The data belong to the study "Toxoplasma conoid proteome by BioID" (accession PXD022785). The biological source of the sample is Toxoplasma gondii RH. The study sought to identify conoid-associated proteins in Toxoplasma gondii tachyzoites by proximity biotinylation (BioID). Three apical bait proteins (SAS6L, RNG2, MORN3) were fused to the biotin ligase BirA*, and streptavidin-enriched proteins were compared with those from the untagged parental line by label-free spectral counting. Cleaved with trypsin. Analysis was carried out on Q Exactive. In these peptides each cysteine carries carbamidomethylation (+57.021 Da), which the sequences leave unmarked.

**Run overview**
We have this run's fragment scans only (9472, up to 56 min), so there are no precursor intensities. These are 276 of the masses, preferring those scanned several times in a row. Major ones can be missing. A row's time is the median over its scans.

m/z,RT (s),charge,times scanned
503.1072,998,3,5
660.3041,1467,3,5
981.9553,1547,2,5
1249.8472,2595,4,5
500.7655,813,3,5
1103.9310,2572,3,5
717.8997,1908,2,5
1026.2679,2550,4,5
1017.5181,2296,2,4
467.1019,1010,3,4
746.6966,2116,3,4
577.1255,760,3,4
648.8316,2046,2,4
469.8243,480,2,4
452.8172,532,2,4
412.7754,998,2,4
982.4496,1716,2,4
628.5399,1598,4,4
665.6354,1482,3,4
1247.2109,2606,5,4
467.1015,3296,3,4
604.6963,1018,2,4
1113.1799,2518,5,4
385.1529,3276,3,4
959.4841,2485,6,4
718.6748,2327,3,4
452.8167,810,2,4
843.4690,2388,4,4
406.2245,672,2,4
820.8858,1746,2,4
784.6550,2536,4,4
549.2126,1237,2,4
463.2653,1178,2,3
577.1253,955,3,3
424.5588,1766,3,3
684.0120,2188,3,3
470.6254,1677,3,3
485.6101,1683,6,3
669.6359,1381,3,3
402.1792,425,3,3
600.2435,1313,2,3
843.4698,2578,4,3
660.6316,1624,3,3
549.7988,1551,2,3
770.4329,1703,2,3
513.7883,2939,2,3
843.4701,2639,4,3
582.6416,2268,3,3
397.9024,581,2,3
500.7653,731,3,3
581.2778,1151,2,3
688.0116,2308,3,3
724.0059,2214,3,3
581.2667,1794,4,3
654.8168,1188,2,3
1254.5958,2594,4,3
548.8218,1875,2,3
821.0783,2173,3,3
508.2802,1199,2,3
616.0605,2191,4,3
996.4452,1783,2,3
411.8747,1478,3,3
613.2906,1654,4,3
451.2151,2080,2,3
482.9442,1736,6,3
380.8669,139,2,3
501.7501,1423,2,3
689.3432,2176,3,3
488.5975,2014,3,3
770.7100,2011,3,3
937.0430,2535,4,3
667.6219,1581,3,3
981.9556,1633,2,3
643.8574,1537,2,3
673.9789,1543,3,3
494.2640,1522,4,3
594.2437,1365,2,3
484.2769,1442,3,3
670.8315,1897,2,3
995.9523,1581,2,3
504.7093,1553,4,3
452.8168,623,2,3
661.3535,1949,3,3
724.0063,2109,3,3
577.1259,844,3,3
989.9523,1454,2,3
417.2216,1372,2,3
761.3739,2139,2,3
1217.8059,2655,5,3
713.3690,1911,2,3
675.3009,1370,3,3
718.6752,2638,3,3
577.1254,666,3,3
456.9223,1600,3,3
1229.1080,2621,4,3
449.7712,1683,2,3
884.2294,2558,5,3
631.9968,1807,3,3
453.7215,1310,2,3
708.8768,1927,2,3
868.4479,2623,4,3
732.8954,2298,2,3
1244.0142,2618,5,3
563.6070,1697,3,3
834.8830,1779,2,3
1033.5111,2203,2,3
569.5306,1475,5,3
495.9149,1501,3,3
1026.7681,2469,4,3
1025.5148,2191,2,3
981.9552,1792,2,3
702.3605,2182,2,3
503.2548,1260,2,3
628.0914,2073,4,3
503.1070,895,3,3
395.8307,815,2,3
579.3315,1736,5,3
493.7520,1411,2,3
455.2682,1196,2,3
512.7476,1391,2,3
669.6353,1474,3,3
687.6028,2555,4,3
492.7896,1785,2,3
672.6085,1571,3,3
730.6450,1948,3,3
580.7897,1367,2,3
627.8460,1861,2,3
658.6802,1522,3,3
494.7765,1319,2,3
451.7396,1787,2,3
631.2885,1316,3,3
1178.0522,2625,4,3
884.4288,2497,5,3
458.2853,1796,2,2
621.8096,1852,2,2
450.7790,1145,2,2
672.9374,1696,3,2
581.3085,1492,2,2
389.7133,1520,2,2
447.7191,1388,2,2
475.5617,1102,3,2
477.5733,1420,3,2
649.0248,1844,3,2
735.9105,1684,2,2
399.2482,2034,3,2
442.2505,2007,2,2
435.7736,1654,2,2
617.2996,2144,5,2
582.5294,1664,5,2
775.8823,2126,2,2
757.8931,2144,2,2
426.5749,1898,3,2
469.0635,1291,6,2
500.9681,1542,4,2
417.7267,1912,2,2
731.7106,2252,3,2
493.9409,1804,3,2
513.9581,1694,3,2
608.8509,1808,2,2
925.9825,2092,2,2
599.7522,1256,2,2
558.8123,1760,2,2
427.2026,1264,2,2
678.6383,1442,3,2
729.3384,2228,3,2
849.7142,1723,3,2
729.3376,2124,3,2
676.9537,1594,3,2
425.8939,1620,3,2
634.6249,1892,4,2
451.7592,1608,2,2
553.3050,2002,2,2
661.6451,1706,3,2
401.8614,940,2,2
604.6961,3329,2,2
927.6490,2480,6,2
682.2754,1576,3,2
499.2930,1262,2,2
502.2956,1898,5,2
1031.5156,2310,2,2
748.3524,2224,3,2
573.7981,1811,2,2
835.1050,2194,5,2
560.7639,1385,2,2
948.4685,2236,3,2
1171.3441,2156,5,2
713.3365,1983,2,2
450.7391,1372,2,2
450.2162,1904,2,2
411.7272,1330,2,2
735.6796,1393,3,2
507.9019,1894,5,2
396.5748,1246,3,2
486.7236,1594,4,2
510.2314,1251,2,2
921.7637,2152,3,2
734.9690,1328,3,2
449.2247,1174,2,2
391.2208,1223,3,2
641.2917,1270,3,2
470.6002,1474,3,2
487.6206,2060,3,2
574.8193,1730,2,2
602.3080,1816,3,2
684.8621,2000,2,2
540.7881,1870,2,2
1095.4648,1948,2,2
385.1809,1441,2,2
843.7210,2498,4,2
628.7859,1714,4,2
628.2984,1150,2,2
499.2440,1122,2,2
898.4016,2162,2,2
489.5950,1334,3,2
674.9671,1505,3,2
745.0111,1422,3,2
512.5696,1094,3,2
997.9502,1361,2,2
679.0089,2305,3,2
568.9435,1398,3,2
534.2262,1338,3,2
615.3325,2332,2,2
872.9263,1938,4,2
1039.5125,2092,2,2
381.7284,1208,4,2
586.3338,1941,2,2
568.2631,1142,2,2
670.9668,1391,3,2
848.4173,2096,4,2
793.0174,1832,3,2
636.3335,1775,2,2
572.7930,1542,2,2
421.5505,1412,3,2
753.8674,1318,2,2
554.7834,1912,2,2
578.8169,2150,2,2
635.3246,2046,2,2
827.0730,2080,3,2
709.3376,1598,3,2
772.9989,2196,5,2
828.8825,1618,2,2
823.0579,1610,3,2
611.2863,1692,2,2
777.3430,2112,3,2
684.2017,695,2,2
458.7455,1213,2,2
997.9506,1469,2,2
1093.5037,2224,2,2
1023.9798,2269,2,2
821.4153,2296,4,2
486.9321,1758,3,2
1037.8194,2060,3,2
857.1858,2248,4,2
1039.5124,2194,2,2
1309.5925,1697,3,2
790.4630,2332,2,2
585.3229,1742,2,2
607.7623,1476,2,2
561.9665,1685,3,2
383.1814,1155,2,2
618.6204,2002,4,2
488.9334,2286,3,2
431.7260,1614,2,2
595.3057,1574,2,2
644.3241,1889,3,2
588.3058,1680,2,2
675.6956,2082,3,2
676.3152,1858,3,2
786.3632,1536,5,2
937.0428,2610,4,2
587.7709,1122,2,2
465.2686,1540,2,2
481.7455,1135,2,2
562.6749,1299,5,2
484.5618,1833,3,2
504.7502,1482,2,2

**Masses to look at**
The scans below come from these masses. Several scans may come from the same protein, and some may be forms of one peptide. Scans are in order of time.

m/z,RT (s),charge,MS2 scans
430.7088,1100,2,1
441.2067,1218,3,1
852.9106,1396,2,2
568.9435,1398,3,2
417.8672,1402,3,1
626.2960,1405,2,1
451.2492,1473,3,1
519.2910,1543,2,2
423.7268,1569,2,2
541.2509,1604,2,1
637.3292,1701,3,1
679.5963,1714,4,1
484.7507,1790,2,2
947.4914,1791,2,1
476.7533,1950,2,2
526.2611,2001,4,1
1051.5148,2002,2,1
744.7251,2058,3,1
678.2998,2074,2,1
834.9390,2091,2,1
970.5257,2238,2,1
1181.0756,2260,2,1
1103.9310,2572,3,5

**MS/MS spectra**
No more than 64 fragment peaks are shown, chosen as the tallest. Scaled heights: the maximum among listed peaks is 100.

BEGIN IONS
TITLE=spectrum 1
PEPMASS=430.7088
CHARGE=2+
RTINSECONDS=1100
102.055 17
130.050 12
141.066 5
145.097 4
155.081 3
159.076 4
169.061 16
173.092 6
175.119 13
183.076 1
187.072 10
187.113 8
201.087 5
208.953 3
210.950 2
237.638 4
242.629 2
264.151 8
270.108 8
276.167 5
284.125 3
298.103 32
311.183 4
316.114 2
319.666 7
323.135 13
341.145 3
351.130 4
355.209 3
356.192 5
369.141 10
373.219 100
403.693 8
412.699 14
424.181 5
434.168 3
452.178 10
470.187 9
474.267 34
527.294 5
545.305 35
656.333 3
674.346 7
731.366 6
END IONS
Peptide matches:
  EGEATPTR: high, 99%
Protein: Acetyl-CoA carboxylase ACC1 (TGRH88_000360, A0A7J6KFZ0)
Peak assignments: 175.119 is y1, 276.167 is y2, 373.219 is y3, 474.267 is y4, 237.638 is y4^2+, 545.305 is y5, 674.346 is y6, 731.366 is y7, 187.072 is b2, 316.114 is b3, 355.209 is y3-H2O, 356.192 is y3-NH3, 527.294 is y5-H2O, 264.151 is y5-H2O^2+, 656.333 is y6-H2O, 169.061 is b2-H2O, 298.103 is b3-H2O, 369.141 is b4-H2O, 470.187 is b5-H2O, 102.055 is a1, 159.076 is a2, 145.097 is int(AT-CO), 155.081 is int(AT-H2O), 173.092 is int(AT), 183.076 is int(EA-H2O), 201.087 is int(EA)

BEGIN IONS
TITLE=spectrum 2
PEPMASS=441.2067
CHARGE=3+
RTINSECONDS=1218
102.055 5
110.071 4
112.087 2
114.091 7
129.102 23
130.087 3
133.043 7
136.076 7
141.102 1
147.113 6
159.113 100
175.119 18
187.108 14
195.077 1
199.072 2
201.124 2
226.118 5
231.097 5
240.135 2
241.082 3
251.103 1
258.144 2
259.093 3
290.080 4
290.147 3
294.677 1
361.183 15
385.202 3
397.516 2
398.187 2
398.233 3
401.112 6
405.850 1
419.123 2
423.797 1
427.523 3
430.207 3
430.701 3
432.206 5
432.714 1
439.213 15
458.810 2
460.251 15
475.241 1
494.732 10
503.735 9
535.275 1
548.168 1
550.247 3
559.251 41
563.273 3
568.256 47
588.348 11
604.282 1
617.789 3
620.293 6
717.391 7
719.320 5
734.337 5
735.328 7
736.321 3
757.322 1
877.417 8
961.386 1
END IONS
Peptide matches:
  SVEECEKVADR: high, 99%
Protein: Acetyl-CoA carboxylase ACC1 (TGRH88_000360, A0A7J6KFZ0)
Peak assignments: 175.119 is y1, 290.147 is y2, 361.183 is y3, 460.251 is y4, 588.348 is y5, 294.677 is y5^2+, 717.391 is y6, 877.417 is y7, 439.213 is y7^2+, 503.735 is y8^2+, 568.256 is y9^2+, 617.789 is y10^2+, 187.108 is b2, 430.207 is y7-H2O^2+, 430.701 is y7-NH3^2+, 494.732 is y8-H2O^2+, 559.251 is y9-H2O^2+, 159.113 is a2, 231.097 is int(EE-CO), 240.135 is int(EK-H2O), 241.082 is int(EE-H2O), 258.144 is int(EK), 259.093 is int(EE), 290.080 is int(EC), 401.112 is int(EEC-H2O), 419.123 is int(EEC), 548.168 is int(EECE), 102.055 is Imm-E, 112.087 is Imm-R-NH3, 133.043 is Imm-C(cam)

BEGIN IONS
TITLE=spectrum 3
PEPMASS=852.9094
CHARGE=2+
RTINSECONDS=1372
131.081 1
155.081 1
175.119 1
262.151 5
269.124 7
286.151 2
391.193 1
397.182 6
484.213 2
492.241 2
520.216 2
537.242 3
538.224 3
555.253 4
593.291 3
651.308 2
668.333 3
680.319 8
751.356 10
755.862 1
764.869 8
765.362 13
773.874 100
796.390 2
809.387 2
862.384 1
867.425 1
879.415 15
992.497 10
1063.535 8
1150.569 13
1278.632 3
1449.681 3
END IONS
Peptide matches:
  SAPGNQSAIQASTTESR: high, 99%
Protein: Acetyl-CoA carboxylase ACC1 (TGRH88_000360, A0A7J6KFZ0)
Peak assignments: 175.119 is y1, 262.151 is y2, 391.193 is y3, 492.241 is y4, 593.291 is y5, 680.319 is y6, 751.356 is y7, 879.415 is y8, 992.497 is y9, 1063.535 is y10, 1150.569 is y11, 1278.632 is y12, 1449.681 is y14, 773.874 is y15^2+, 809.387 is y16^2+, 555.253 is b6, 862.384 is y8-NH3, 764.869 is y15-H2O^2+, 765.362 is y15-NH3^2+, 537.242 is b6-H2O, 538.224 is b6-NH3, 131.081 is a2, 155.081 is int(PG), 269.124 is int(PGN), 397.182 is int(PGNQ), 484.213 is int(PGNQS)

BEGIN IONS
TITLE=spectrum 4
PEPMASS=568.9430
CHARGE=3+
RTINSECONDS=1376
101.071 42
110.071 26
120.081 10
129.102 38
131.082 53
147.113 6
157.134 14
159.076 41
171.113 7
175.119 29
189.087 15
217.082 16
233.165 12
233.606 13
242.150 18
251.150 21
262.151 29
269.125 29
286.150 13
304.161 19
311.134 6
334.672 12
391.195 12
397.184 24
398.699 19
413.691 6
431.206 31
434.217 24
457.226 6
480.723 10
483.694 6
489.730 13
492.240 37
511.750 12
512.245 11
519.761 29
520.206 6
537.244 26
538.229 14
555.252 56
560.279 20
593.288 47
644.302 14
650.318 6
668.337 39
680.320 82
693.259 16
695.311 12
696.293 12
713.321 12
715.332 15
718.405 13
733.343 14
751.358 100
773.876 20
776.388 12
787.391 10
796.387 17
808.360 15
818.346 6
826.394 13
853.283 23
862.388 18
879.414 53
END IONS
The same neutral mass as scan 3, in a different charge state and at about the same time. The peaks in common include that scan's y2, y3, y4, y5, y6, y7, y8 and y15^2+.
Peptide matches:
  SAPGNQSAIQASTTESR: high, 99%
Protein: Acetyl-CoA carboxylase ACC1 (TGRH88_000360, A0A7J6KFZ0)
Peak assignments: 175.119 is y1, 262.151 is y2, 391.195 is y3, 492.240 is y4, 593.288 is y5, 680.320 is y6, 751.358 is y7, 879.414 is y8, 773.876 is y15^2+, 159.076 is b2, 555.252 is b6, 713.321 is b8, 733.343 is y7-H2O, 862.388 is y8-NH3, 431.206 is y8-H2O^2+, 537.244 is b6-H2O, 538.229 is b6-NH3, 695.311 is b8-H2O, 696.293 is b8-NH3, 131.082 is a2, 189.087 is int(ST), 217.082 is int(ES), 242.150 is int(IQ), 269.125 is int(PGN), 397.184 is int(PGNQ), 101.071 is Imm-Q

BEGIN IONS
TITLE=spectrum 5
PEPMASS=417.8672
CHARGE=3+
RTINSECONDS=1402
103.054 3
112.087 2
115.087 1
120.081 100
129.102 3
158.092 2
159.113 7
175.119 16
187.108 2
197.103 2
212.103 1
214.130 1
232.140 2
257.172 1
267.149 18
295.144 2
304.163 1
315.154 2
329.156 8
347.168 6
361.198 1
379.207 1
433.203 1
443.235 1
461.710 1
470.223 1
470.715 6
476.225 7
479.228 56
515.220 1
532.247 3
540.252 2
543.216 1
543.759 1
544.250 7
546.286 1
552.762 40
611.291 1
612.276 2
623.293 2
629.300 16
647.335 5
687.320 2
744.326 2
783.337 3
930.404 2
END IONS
Peptide matches:
  FFGRDPNAGDR: high, 99%
Protein: Acetyl-CoA carboxylase ACC1 (TGRH88_000360, A0A7J6KFZ0)
Peak assignments: 175.119 is y1, 347.168 is y3, 532.247 is y5, 629.300 is y6, 315.154 is y6^2+, 744.326 is y7, 479.228 is y9^2+, 552.762 is y10^2+, 295.144 is b2, 623.293 is b5, 158.092 is y1-NH3, 329.156 is y3-H2O, 515.220 is y5-NH3, 611.291 is y6-H2O, 612.276 is y6-NH3, 470.223 is y9-H2O^2+, 470.715 is y9-NH3^2+, 543.759 is y10-H2O^2+, 544.250 is y10-NH3^2+, 267.149 is a2, 212.103 is int(PN), 214.130 is int(GR), 361.198 is int(FGR), 476.225 is int(FGRD), 112.087 is Imm-R-NH3, 120.081 is Imm-F

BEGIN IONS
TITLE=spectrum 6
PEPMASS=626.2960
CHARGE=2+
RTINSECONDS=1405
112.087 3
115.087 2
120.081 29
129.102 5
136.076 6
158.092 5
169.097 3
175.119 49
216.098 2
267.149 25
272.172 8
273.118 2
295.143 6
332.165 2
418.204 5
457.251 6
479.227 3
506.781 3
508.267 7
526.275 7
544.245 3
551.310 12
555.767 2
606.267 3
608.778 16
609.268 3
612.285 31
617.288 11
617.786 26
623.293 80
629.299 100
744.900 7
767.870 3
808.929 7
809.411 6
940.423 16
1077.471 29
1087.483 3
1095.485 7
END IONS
The same neutral mass as scan 5, at another charge and at about the same time. Recurring here: that scan's b2, b5, y1, y6 and y9^2+.
Peptide matches:
  FFGRDPNAGDR: high, 99%
Protein: Acetyl-CoA carboxylase ACC1 (TGRH88_000360, A0A7J6KFZ0)
Peak assignments: 175.119 is y1, 418.204 is y4, 629.299 is y6, 479.227 is y9^2+, 295.143 is b2, 508.267 is b4, 623.293 is b5, 1077.471 is b10, 158.092 is y1-NH3, 273.118 is y2-NH3, 940.423 is y9-NH3, 1087.483 is y10-NH3, 544.245 is y10-NH3^2+, 606.267 is b5-NH3, 267.149 is a2, 617.288 is prec-H2O^2+, 617.786 is prec-NH3^2+, 112.087 is Imm-R-NH3, 120.081 is Imm-F

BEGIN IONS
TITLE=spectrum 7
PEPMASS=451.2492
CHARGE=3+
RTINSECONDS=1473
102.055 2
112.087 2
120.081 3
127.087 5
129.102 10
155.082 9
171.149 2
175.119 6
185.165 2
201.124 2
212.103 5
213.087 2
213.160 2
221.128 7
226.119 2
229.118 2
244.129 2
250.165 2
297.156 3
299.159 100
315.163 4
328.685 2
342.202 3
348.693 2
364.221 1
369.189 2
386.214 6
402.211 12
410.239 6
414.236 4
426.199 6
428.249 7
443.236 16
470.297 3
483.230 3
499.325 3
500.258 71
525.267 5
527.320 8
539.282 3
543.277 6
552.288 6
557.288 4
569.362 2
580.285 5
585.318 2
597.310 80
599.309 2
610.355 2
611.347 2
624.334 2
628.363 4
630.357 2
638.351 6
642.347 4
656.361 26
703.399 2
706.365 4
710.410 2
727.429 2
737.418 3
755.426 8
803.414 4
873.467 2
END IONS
Peptide matches:
  ADKIVEVPGGPNR: high, 99%
Protein: Acetyl-CoA carboxylase ACC1 (TGRH88_000360, A0A7J6KFZ0)
Peak assignments: 175.119 is y1, 386.214 is y3, 443.236 is y4, 500.258 is y5, 597.310 is y6, 299.159 is y6^2+, 348.693 is y7^2+, 315.163 is b3, 428.249 is b4, 527.320 is b5, 656.361 is b6, 328.685 is b6^2+, 755.426 is b7, 369.189 is y3-NH3, 483.230 is y5-NH3, 580.285 is y6-NH3, 297.156 is b3-H2O, 410.239 is b4-H2O, 638.351 is b6-H2O, 737.418 is b7-H2O, 499.325 is a5, 628.363 is a6, 127.087 is int(PG-CO), 155.082 is int(PG), 185.165 is int(IV-CO), 201.124 is int(VE-CO), 212.103 is int(PN), 213.160 is int(IV), 229.118 is int(VE), 244.129 is int(DK), 342.202 is int(IVE), 470.297 is int(KIVE), 102.055 is Imm-E, 112.087 is Imm-R-NH3

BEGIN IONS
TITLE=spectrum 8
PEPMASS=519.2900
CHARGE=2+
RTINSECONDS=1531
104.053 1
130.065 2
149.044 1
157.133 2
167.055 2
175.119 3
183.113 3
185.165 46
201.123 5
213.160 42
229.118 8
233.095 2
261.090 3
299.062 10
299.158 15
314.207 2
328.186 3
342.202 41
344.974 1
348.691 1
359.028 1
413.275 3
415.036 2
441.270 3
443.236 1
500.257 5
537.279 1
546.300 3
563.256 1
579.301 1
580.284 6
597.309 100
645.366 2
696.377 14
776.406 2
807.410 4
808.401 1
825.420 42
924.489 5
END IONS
Against scan 7, the neutral mass is about 314.16 Da lighter. Recurring here: that scan's y1, y4, y5, y6, y6^2+ and y7^2+. Shifted by that mass: that scan's b5 to 213.160 (b2 here), b6 to 342.202 (b3 here), b7 to 441.270 (b4 here).
Peptide matches:
  IVEVPGGPNR: high, 99%
Protein: Acetyl-CoA carboxylase ACC1 (TGRH88_000360, A0A7J6KFZ0)
Peak assignments: 175.119 is y1, 443.236 is y4, 500.257 is y5, 597.309 is y6, 299.158 is y6^2+, 696.377 is y7, 348.691 is y7^2+, 825.420 is y8, 924.489 is y9, 213.160 is b2, 342.202 is b3, 441.270 is b4, 580.284 is y6-NH3, 807.410 is y8-H2O, 808.401 is y8-NH3, 185.165 is a2, 314.207 is a3, 413.275 is a4, 201.123 is int(VE-CO), 229.118 is int(VE), 328.186 is int(VEV)

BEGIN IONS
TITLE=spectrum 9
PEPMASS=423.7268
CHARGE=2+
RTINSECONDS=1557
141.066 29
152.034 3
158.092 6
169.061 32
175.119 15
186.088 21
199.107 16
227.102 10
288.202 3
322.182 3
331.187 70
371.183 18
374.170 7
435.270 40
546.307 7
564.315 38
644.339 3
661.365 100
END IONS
Peptide matches:
  ANPEFIR: high, 99%
Protein: Acetyl-CoA carboxylase ACC1 (TGRH88_000360, A0A7J6KFZ0)
Peak assignments: 175.119 is y1, 288.202 is y2, 435.270 is y3, 564.315 is y4, 661.365 is y5, 331.187 is y5^2+, 186.088 is b2, 546.307 is y4-H2O, 644.339 is y5-NH3, 322.182 is y5-H2O^2+, 169.061 is b2-NH3, 158.092 is a2, 199.107 is int(PE-CO), 227.102 is int(PE), 374.170 is int(PEF)

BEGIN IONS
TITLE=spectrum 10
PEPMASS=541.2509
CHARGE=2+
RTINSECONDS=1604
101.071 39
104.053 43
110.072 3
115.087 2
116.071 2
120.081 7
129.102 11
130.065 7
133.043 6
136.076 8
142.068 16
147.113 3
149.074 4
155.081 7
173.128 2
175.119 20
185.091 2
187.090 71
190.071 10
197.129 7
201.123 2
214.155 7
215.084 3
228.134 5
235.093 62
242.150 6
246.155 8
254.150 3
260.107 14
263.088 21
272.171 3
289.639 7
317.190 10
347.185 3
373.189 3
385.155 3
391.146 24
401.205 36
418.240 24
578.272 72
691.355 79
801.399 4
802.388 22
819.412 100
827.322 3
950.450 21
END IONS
Peptide matches:
  MMQLCTAAR: high, 99%
Protein: Acetyl-CoA carboxylase ACC1 (TGRH88_000360, A0A7J6KFZ0)
Peak assignments: 175.119 is y1, 246.155 is y2, 317.190 is y3, 418.240 is y4, 578.272 is y5, 289.639 is y5^2+, 691.355 is y6, 819.412 is y7, 950.450 is y8, 263.088 is b2, 391.146 is b3, 801.399 is y7-H2O, 802.388 is y7-NH3, 401.205 is y7-H2O^2+, 235.093 is a2, 214.155 is int(QL-CO), 242.150 is int(QL), 260.107 is int(MQ), 373.189 is int(MQL), 101.071 is Imm-Q, 104.053 is Imm-M, 133.043 is Imm-C(cam)

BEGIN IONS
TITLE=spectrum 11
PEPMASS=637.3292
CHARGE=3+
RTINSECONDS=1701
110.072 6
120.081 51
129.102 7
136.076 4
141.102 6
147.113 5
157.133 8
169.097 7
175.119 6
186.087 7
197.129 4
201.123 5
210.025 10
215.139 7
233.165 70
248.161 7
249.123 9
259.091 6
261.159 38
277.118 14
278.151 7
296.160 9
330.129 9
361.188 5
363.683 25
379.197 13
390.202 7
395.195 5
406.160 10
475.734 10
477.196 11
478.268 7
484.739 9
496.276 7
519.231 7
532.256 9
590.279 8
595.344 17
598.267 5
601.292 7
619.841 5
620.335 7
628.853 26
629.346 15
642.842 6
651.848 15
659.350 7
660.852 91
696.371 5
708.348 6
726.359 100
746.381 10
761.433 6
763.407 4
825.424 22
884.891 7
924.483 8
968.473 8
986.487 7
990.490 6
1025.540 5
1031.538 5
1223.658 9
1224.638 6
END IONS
Peptide matches:
  IFEEAPPTTVVPPHTM[Oxidation]K: fairly high, 90%
  IFEEAPPTTVVPPH[Oxidation]TMK: very low, 5%
Protein: Acetyl-CoA carboxylase ACC1 (TGRH88_000360, A0A7J6KFZ0)
Peak assignments under the best match: 147.113 is y1, 395.195 is y3, 532.256 is y4, 726.359 is y6, 363.683 is y6^2+, 825.424 is y7, 924.483 is y8, 1025.540 is y9, 1223.658 is y11, 660.852 is y12^2+, 696.371 is y13^2+, 261.159 is b2, 390.202 is b3, 590.279 is b5, 986.487 is b9, 129.102 is y1-H2O, 277.118 is y2-NH3, 708.348 is y6-H2O, 761.433 is y7-CH4SO, 628.853 is y12-CH4SO^2+, 651.848 is y12-H2O^2+, 968.473 is b9-H2O, 233.165 is a2, 141.102 is int(AP-CO), 169.097 is int(AP), 197.129 is int(VP), 201.123 is int(TV), 259.091 is int(EE), 278.151 is int(PPT-H2O), 296.160 is int(PPT), 330.129 is int(EEA), 406.160 is int(FEE), 477.196 is int(FEEA), 496.276 is int(PPTTV), 595.344 is int(PPTTVV), 110.072 is Imm-H, 120.081 is Imm-F

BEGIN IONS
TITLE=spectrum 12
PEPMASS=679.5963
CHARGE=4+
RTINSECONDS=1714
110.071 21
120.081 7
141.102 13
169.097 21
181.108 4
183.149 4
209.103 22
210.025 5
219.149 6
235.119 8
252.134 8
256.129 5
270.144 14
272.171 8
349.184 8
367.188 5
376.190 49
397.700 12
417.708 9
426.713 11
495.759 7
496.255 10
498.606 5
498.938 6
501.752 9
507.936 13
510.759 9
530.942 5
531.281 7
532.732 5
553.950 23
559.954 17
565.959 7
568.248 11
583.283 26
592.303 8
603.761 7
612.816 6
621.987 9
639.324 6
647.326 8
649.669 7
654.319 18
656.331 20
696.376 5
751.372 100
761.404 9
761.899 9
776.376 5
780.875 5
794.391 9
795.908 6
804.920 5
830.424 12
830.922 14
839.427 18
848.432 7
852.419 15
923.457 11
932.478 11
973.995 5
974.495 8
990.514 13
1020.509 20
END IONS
Peptide matches:
  HATFLSHPVPHSPLSSPATPASFSSR: high, 99%
Protein: Acetyl-CoA carboxylase ACC1 (TGRH88_000360, A0A7J6KFZ0)
Peak assignments: 349.184 is y3, 496.255 is y4, 583.283 is y5, 654.319 is y6, 751.372 is y7, 376.190 is y7^2+, 852.419 is y8, 426.713 is y8^2+, 923.457 is y9, 1020.509 is y10, 510.759 is y10^2+, 209.103 is b2, 794.391 is b7, 397.700 is b7^2+, 990.514 is b9, 495.759 is b9^2+, 612.816 is b11^2+, 656.331 is b12^2+, 761.404 is b14^2+, 507.936 is b14^3+, 804.920 is b15^2+, 848.432 is b16^2+, 565.959 is b16^3+, 932.478 is b18^2+, 621.987 is b18^3+, 367.188 is y7-H2O^2+, 417.708 is y8-H2O^2+, 501.752 is y10-H2O^2+, 639.324 is b6-H2O, 776.376 is b7-H2O, 647.326 is b12-H2O^2+, 795.908 is b15-H2O^2+, 839.427 is b16-H2O^2+, 973.995 is b19-H2O^2+, 181.108 is a2, 141.102 is int(PA-CO), 169.097 is int(PA), 235.119 is int(HP), 252.134 is int(PAT-H2O), 256.129 is int(SPA), 270.144 is int(PAT), 110.071 is Imm-H, 120.081 is Imm-F, 761.899 is b14^2+ 13C, 974.495 is b19-H2O^2+ 13C

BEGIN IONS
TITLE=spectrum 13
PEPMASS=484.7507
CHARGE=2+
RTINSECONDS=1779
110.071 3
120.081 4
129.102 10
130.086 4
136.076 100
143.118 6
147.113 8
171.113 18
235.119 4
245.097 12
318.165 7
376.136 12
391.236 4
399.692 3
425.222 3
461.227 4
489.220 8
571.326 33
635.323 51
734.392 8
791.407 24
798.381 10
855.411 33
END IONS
Peptide matches:
  IGYPM[Oxidation]MIK: fairly high, 95%
Protein: Acetyl-CoA carboxylase ACC1 (TGRH88_000360, A0A7J6KFZ0)
Peak assignments: 147.113 is y1, 391.236 is y3, 635.323 is y5, 318.165 is y5^2+, 798.381 is y6, 399.692 is y6^2+, 855.411 is y7, 171.113 is b2, 129.102 is y1-H2O, 130.086 is y1-NH3, 571.326 is y5-CH4SO, 734.392 is y6-CH4SO, 791.407 is y7-CH4SO, 143.118 is a2, 245.097 is int(PM[Oxidation]), 376.136 is int(PM[Oxidation]M), 489.220 is int(PM[Oxidation]MI), 136.076 is Imm-Y

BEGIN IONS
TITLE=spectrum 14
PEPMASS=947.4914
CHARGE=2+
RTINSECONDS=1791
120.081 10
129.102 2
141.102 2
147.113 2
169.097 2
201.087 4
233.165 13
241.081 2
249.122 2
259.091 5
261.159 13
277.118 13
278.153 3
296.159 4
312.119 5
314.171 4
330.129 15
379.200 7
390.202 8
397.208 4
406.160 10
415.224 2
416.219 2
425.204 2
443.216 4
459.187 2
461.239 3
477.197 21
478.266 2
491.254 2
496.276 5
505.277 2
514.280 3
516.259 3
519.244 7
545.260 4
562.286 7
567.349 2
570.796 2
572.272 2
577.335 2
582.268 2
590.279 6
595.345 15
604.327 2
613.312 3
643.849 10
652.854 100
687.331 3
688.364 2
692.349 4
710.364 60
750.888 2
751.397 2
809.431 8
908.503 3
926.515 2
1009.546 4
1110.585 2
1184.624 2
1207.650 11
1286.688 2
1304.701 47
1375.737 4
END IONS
Against scan 11, the neutral mass is about 16.00 Da lighter. Shared peaks include that scan's b2, b3, b5 and y1. Moved by the same mass: that scan's y3 to 379.200, y4 to 516.259, y6 to 710.364, y7 to 809.431, y8 to 908.503.
Peptide matches:
  IFEEAPPTTVVPPHTMK: high, 99%
Protein: Acetyl-CoA carboxylase ACC1 (TGRH88_000360, A0A7J6KFZ0)
Peak assignments: 147.113 is y1, 278.153 is y2, 379.200 is y3, 516.259 is y4, 613.312 is y5, 710.364 is y6, 809.431 is y7, 908.503 is y8, 1009.546 is y9, 505.277 is y9^2+, 1207.650 is y11, 604.327 is y11^2+, 1304.701 is y12, 652.854 is y12^2+, 1375.737 is y13, 261.159 is b2, 390.202 is b3, 519.244 is b4, 590.279 is b5, 687.331 is b6, 1184.624 is b11, 129.102 is y1-H2O, 692.349 is y6-H2O, 496.276 is y9-H2O^2+, 1286.688 is y12-H2O, 643.849 is y12-H2O^2+, 572.272 is b5-H2O, 233.165 is a2, 562.286 is a5, 141.102 is int(AP-CO), 169.097 is int(AP), 201.087 is int(EA), 241.081 is int(EE-H2O), 249.122 is int(FE-CO), 259.091 is int(EE), 277.118 is int(FE), 296.159 is int(PPT), 312.119 is int(EEA-H2O), 330.129 is int(EEA), 397.208 is int(PPTT), 406.160 is int(FEE), 477.197 is int(FEEA), 595.345 is int(PPTTVV), 120.081 is Imm-F

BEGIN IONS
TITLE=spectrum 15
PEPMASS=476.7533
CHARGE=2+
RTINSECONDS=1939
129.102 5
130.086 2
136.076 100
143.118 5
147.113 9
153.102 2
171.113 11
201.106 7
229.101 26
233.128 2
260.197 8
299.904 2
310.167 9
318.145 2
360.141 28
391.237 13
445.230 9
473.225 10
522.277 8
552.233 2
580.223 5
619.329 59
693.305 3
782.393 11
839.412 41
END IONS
Against scan 13, this peptide measures about 15.99 Da lighter. Recurring here: that scan's b2, y1 and y3. Shifted by that mass, divided by the ion's charge: scan 13's y5 to 619.329, y5^2+ to 310.167, y6 to 782.393, y7 to 839.412.
Peptide matches:
  IGYPMMIK: high, 99%
Protein: Acetyl-CoA carboxylase ACC1 (TGRH88_000360, A0A7J6KFZ0)
Peak assignments: 147.113 is y1, 260.197 is y2, 391.237 is y3, 522.277 is y4, 619.329 is y5, 310.167 is y5^2+, 782.393 is y6, 839.412 is y7, 171.113 is b2, 693.305 is b6, 129.102 is y1-H2O, 130.086 is y1-NH3, 153.102 is b2-H2O, 143.118 is a2, 201.106 is int(PM-CO), 229.101 is int(PM), 318.145 is int(GYP), 360.141 is int(PMM), 473.225 is int(PMMI), 136.076 is Imm-Y

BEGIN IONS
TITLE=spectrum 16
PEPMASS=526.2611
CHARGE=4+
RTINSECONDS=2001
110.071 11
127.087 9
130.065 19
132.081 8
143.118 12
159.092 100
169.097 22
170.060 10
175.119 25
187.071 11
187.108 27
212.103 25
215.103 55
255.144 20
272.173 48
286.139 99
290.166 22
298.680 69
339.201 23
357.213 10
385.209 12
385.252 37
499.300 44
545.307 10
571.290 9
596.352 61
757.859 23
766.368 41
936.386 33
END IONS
Peptide matches:
  VDAVWPGWGHASENPNLPR: high, 99%
Protein: Acetyl-CoA carboxylase ACC1 (TGRH88_000360, A0A7J6KFZ0)
Peak assignments: 175.119 is y1, 272.173 is y2, 385.252 is y3, 499.300 is y4, 596.352 is y5, 298.680 is y5^2+, 766.368 is y14^2+, 215.103 is b2, 286.139 is b3, 385.209 is b4, 571.290 is b5, 255.144 is y2-NH3, 290.166 is y5-NH3^2+, 757.859 is y14-NH3^2+, 187.108 is a2, 357.213 is a4, 187.071 is int(DA), 212.103 is int(NP), 110.071 is Imm-H, 159.092 is Imm-W

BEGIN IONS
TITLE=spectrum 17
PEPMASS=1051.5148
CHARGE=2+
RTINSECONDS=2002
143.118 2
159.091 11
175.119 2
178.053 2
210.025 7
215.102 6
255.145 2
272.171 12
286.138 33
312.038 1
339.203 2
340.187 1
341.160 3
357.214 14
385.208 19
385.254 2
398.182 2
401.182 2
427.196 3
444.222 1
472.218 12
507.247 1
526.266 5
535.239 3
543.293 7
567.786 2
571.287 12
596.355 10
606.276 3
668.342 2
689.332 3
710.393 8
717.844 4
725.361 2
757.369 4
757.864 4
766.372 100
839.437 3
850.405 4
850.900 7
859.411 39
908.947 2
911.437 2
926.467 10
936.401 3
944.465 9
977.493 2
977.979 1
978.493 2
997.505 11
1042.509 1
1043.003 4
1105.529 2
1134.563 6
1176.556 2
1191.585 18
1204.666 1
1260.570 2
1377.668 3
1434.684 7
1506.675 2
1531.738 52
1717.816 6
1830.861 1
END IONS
Same neutral mass as scan 16, in a different charge state and at about the same time. Recurring here: that scan's b3, b4, b5, y1, y2, y3, y5 and y14^2+.
Peptide matches:
  VDAVWPGWGHASENPNLPR: high, 99%
Protein: Acetyl-CoA carboxylase ACC1 (TGRH88_000360, A0A7J6KFZ0)
Peak assignments: 175.119 is y1, 272.171 is y2, 385.254 is y3, 596.355 is y5, 710.393 is y6, 839.437 is y7, 926.467 is y8, 997.505 is y9, 1134.563 is y10, 567.786 is y10^2+, 1191.585 is y11, 1377.668 is y12, 689.332 is y12^2+, 1434.684 is y13, 717.844 is y13^2+, 1531.738 is y14, 766.372 is y14^2+, 1717.816 is y15, 859.411 is y15^2+, 908.947 is y16^2+, 944.465 is y17^2+, 215.102 is b2, 286.138 is b3, 385.208 is b4, 571.287 is b5, 668.342 is b6, 725.361 is b7, 911.437 is b8, 1105.529 is b10, 1176.556 is b11, 1506.675 is b14, 1830.861 is b17, 255.145 is y2-NH3, 757.369 is y14-H2O^2+, 757.864 is y14-NH3^2+, 850.405 is y15-H2O^2+, 850.900 is y15-NH3^2+, 357.214 is a4, 543.293 is a5, 1042.509 is prec-H2O^2+, 1043.003 is prec-NH3^2+, 341.160 is int(WPG), 398.182 is int(PGWG), 472.218 is int(DAVW), 535.239 is int(PGWGH), 606.276 is int(PGWGHA), 159.091 is Imm-W

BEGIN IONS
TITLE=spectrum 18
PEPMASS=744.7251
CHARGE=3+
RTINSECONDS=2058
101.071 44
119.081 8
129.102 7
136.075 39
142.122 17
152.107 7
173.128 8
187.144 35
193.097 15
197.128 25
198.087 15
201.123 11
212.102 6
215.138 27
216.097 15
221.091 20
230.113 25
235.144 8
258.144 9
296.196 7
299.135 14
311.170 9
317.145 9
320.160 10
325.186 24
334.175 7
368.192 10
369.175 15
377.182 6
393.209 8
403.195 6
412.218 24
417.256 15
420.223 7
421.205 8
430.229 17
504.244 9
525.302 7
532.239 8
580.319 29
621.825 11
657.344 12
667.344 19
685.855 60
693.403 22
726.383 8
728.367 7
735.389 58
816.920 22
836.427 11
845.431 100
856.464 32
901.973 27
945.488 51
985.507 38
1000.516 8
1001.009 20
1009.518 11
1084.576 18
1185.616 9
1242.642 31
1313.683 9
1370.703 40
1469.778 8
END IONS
Peptide matches:
  LTQSLGYVGAGTVEYLYNRK: high, 99%
Protein: Acetyl-CoA carboxylase ACC1 (TGRH88_000360, A0A7J6KFZ0)
Peak assignments: 417.256 is y3, 580.319 is y4, 693.403 is y5, 856.464 is y6, 985.507 is y7, 1084.576 is y8, 1185.616 is y9, 1242.642 is y10, 621.825 is y10^2+, 1313.683 is y11, 657.344 is y11^2+, 1370.703 is y12, 685.855 is y12^2+, 1469.778 is y13, 735.389 is y13^2+, 816.920 is y14^2+, 845.431 is y15^2+, 901.973 is y16^2+, 945.488 is y17^2+, 1009.518 is y18^2+, 215.138 is b2, 430.229 is b4, 129.102 is y1-H2O, 420.223 is y6-NH3^2+, 726.383 is y13-H2O^2+, 836.427 is y15-H2O^2+, 1000.516 is y18-H2O^2+, 1001.009 is y18-NH3^2+, 197.128 is b2-H2O, 325.186 is b3-H2O, 412.218 is b4-H2O, 525.302 is b5-H2O, 187.144 is a2, 173.128 is int(SL-CO), 193.097 is int(GY-CO), 198.087 is int(QS-H2O), 201.123 is int(SL), 212.102 is int(TQ-H2O), 216.097 is int(QS), 221.091 is int(GY), 230.113 is int(TQ), 258.144 is int(SLG), 299.135 is int(TQS-H2O), 317.145 is int(TQS), 320.160 is int(GYV), 334.175 is int(LGY), 377.182 is int(GYVG), 421.205 is int(SLGY), 101.071 is Imm-Q, 136.075 is Imm-Y

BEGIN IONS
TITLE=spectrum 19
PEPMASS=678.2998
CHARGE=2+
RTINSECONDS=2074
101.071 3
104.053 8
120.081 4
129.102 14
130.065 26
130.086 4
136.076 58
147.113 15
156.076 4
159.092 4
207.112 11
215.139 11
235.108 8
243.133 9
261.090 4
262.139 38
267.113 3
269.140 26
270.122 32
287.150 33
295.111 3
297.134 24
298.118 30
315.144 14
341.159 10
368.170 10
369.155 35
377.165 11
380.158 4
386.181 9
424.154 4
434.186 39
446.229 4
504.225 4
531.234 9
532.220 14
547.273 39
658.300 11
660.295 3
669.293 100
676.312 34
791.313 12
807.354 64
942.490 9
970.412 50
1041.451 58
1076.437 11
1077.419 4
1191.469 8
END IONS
Peptide matches:
  QWAYMELGDDK: high, 99%
Protein: Acetyl-CoA carboxylase ACC1 (TGRH88_000360, A0A7J6KFZ0)
Peak assignments: 147.113 is y1, 262.139 is y2, 377.165 is y3, 434.186 is y4, 547.273 is y5, 676.312 is y6, 807.354 is y7, 970.412 is y8, 1041.451 is y9, 315.144 is b2, 386.181 is b3, 129.102 is y1-H2O, 130.086 is y1-NH3, 658.300 is y6-H2O, 297.134 is b2-H2O, 298.118 is b2-NH3, 368.170 is b3-H2O, 369.155 is b3-NH3, 531.234 is b4-H2O, 532.220 is b4-NH3, 791.313 is b6-H2O, 1191.469 is b10-H2O, 101.071 is a1, 287.150 is a2, 669.293 is prec-H2O^2+, 207.112 is int(AY-CO), 215.139 is int(EL-CO), 235.108 is int(AY), 243.133 is int(EL), 261.090 is int(ME), 267.113 is int(YM-CO), 295.111 is int(YM), 424.154 is int(YME), 104.053 is Imm-M, 136.076 is Imm-Y, 159.092 is Imm-W

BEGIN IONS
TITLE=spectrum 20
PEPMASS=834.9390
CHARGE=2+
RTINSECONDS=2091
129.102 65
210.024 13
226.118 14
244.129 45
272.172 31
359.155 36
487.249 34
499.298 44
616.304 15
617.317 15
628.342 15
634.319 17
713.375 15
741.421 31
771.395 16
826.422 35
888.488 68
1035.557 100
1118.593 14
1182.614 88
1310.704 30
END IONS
Peptide matches:
  KDDKFFFLELNPR: high, 99%
Protein: Acetyl-CoA carboxylase ACC1 (TGRH88_000360, A0A7J6KFZ0)
Peak assignments: 272.172 is y2, 499.298 is y4, 628.342 is y5, 741.421 is y6, 888.488 is y7, 1035.557 is y8, 1182.614 is y9, 1310.704 is y10, 713.375 is y11^2+, 244.129 is b2, 359.155 is b3, 487.249 is b4, 634.319 is b5, 226.118 is b2-H2O, 616.304 is b5-H2O, 826.422 is prec-NH3^2+

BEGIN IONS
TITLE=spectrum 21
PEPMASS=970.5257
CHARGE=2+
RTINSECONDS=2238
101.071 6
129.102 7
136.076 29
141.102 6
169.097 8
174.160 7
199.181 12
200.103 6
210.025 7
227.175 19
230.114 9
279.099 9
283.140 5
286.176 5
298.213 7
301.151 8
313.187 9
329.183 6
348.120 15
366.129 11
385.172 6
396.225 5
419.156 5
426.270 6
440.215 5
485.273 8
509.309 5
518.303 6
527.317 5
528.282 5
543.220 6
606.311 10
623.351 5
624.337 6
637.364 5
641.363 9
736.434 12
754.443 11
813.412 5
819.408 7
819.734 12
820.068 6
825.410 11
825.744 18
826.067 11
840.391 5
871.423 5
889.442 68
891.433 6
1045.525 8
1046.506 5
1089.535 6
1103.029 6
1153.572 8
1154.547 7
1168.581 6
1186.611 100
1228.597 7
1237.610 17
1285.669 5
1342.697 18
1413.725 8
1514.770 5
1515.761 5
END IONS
Peptide matches:
  ILAQTAGVPSIPWSGDSLK: high, 99%
Protein: Acetyl-CoA carboxylase ACC1 (TGRH88_000360, A0A7J6KFZ0)
Peak assignments: 606.311 is y6, 889.442 is y8, 1186.611 is y11, 1285.669 is y12, 1342.697 is y13, 1413.725 is y14, 1514.770 is y15, 227.175 is b2, 298.213 is b3, 426.270 is b4, 527.317 is b5, 754.443 is b8, 129.102 is y1-H2O, 871.423 is y8-H2O, 1168.581 is y11-H2O, 813.412 is y16-NH3^2+, 509.309 is b5-H2O, 637.364 is b7-H2O, 736.434 is b8-H2O, 199.181 is a2, 200.103 is int(AQ), 230.114 is int(QT), 283.140 is int(AQT-H2O), 301.151 is int(AQT), 313.187 is int(LAQ), 329.183 is int(TAGV), 543.220 is int(PWSGD), 101.071 is Imm-Q, 1515.761 is y15 13C

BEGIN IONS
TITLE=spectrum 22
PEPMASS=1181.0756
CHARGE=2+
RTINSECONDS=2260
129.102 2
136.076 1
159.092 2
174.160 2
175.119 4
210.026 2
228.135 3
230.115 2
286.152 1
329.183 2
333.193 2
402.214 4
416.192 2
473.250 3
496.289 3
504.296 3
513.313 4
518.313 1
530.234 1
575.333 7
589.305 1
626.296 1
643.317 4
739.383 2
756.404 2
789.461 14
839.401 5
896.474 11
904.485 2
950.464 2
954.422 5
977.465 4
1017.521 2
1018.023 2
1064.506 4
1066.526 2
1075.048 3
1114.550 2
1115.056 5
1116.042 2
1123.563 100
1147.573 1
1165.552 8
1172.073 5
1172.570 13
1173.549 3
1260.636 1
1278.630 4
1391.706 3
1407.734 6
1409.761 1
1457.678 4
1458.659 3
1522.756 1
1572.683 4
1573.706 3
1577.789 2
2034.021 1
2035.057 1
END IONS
Peptide matches:
  DPNAGDRIDFINEDYLPIQR: high, 99%
Protein: Acetyl-CoA carboxylase ACC1 (TGRH88_000360, A0A7J6KFZ0)
Peak assignments: 175.119 is y1, 513.313 is y4, 789.461 is y6, 904.485 is y7, 1147.573 is y9, 1260.636 is y10, 1407.734 is y11, 1522.756 is y12, 896.474 is y14^2+, 2035.057 is y17, 1018.023 is y17^2+, 1075.048 is y18^2+, 1123.563 is y19^2+, 839.401 is b8, 954.422 is b9, 1457.678 is b13, 1572.683 is b14, 286.152 is y2-NH3, 496.289 is y4-NH3, 1066.526 is y18-NH3^2+, 1114.550 is y19-H2O^2+, 1115.056 is y19-NH3^2+, 1172.073 is prec-H2O^2+, 1172.570 is prec-NH3^2+, 228.135 is int(IN), 136.076 is Imm-Y

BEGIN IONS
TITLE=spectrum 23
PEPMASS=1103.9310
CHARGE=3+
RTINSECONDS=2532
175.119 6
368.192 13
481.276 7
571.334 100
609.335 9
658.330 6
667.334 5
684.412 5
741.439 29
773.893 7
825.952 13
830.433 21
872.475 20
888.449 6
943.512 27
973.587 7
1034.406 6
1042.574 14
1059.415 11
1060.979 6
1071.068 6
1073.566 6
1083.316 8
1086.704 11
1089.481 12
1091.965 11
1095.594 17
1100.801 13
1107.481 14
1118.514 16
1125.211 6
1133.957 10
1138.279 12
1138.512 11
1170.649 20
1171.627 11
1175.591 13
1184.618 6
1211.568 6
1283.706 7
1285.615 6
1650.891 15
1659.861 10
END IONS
Peptide matches:
  LQVEHPVSEGVTGVNLPAAQLQVAMGIPLWR: fairly high, 90%
Protein: Acetyl-CoA carboxylase ACC1 (TGRH88_000360, A0A7J6KFZ0)
Peak assignments: 175.119 is y1, 571.334 is y4, 684.412 is y5, 741.439 is y6, 872.475 is y7, 943.512 is y8, 1042.574 is y9, 1170.649 is y10, 1283.706 is y11, 1650.891 is y15, 825.952 is y15^2+, 1175.591 is b11, 667.334 is b13^2+, 773.893 is b15^2+, 1659.861 is b16, 830.433 is b16^2+, 658.330 is b13-H2O^2+, 368.192 is int(PAAQ), 481.276 is int(PAAQL), 609.335 is int(PAAQLQ)

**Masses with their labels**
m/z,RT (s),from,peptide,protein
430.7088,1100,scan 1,EGEATPTR,Acetyl-CoA carboxylase ACC1 (A0A7J6KFZ0)
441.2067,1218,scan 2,SVEECEKVADR,Acetyl-CoA carboxylase ACC1 (A0A7J6KFZ0)
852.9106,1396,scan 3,SAPGNQSAIQASTTESR,Acetyl-CoA carboxylase ACC1 (A0A7J6KFZ0)
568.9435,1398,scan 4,SAPGNQSAIQASTTESR,Acetyl-CoA carboxylase ACC1 (A0A7J6KFZ0)
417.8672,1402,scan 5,FFGRDPNAGDR,Acetyl-CoA carboxylase ACC1 (A0A7J6KFZ0)
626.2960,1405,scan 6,FFGRDPNAGDR,Acetyl-CoA carboxylase ACC1 (A0A7J6KFZ0)
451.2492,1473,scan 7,ADKIVEVPGGPNR,Acetyl-CoA carboxylase ACC1 (A0A7J6KFZ0)
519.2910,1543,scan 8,IVEVPGGPNR,Acetyl-CoA carboxylase ACC1 (A0A7J6KFZ0)
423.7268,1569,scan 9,ANPEFIR,Acetyl-CoA carboxylase ACC1 (A0A7J6KFZ0)
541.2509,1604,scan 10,MMQLCTAAR,Acetyl-CoA carboxylase ACC1 (A0A7J6KFZ0)
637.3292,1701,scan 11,IFEEAPPTTVVPPHTM[Oxidation]K (site uncertain),Acetyl-CoA carboxylase ACC1 (A0A7J6KFZ0)
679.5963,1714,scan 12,HATFLSHPVPHSPLSSPATPASFSSR,Acetyl-CoA carboxylase ACC1 (A0A7J6KFZ0)
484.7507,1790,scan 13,IGYPM[Oxidation]MIK,Acetyl-CoA carboxylase ACC1 (A0A7J6KFZ0)
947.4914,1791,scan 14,IFEEAPPTTVVPPHTMK,Acetyl-CoA carboxylase ACC1 (A0A7J6KFZ0)
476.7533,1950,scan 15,IGYPMMIK,Acetyl-CoA carboxylase ACC1 (A0A7J6KFZ0)
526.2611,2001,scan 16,VDAVWPGWGHASENPNLPR,Acetyl-CoA carboxylase ACC1 (A0A7J6KFZ0)
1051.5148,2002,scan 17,VDAVWPGWGHASENPNLPR,Acetyl-CoA carboxylase ACC1 (A0A7J6KFZ0)
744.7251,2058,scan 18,LTQSLGYVGAGTVEYLYNRK,Acetyl-CoA carboxylase ACC1 (A0A7J6KFZ0)
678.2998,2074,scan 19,QWAYMELGDDK,Acetyl-CoA carboxylase ACC1 (A0A7J6KFZ0)
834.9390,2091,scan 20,KDDKFFFLELNPR,Acetyl-CoA carboxylase ACC1 (A0A7J6KFZ0)
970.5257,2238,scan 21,ILAQTAGVPSIPWSGDSLK,Acetyl-CoA carboxylase ACC1 (A0A7J6KFZ0)
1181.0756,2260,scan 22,DPNAGDRIDFINEDYLPIQR,Acetyl-CoA carboxylase ACC1 (A0A7J6KFZ0)
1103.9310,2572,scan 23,LQVEHPVSEGVTGVNLPAAQLQVAMGIPLWR,Acetyl-CoA carboxylase ACC1 (A0A7J6KFZ0)

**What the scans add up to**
- Scans 1, 2, 3, 4, 5, 6, 7, 8, 9, 10, 11, 12, 13, 14, 15, 16, 17, 18, 19, 20, 21, 22 and 23: 18 peptides of Acetyl-CoA carboxylase ACC1 (TGRH88_000360, A0A7J6KFZ0). These scans cover residues 250-292, 297-304, 347-357, 372-378, 380-392, 410-428, 456-474, 495-513, 550-558, 589-605, 614-676 and 683-706 of its 2600 residues.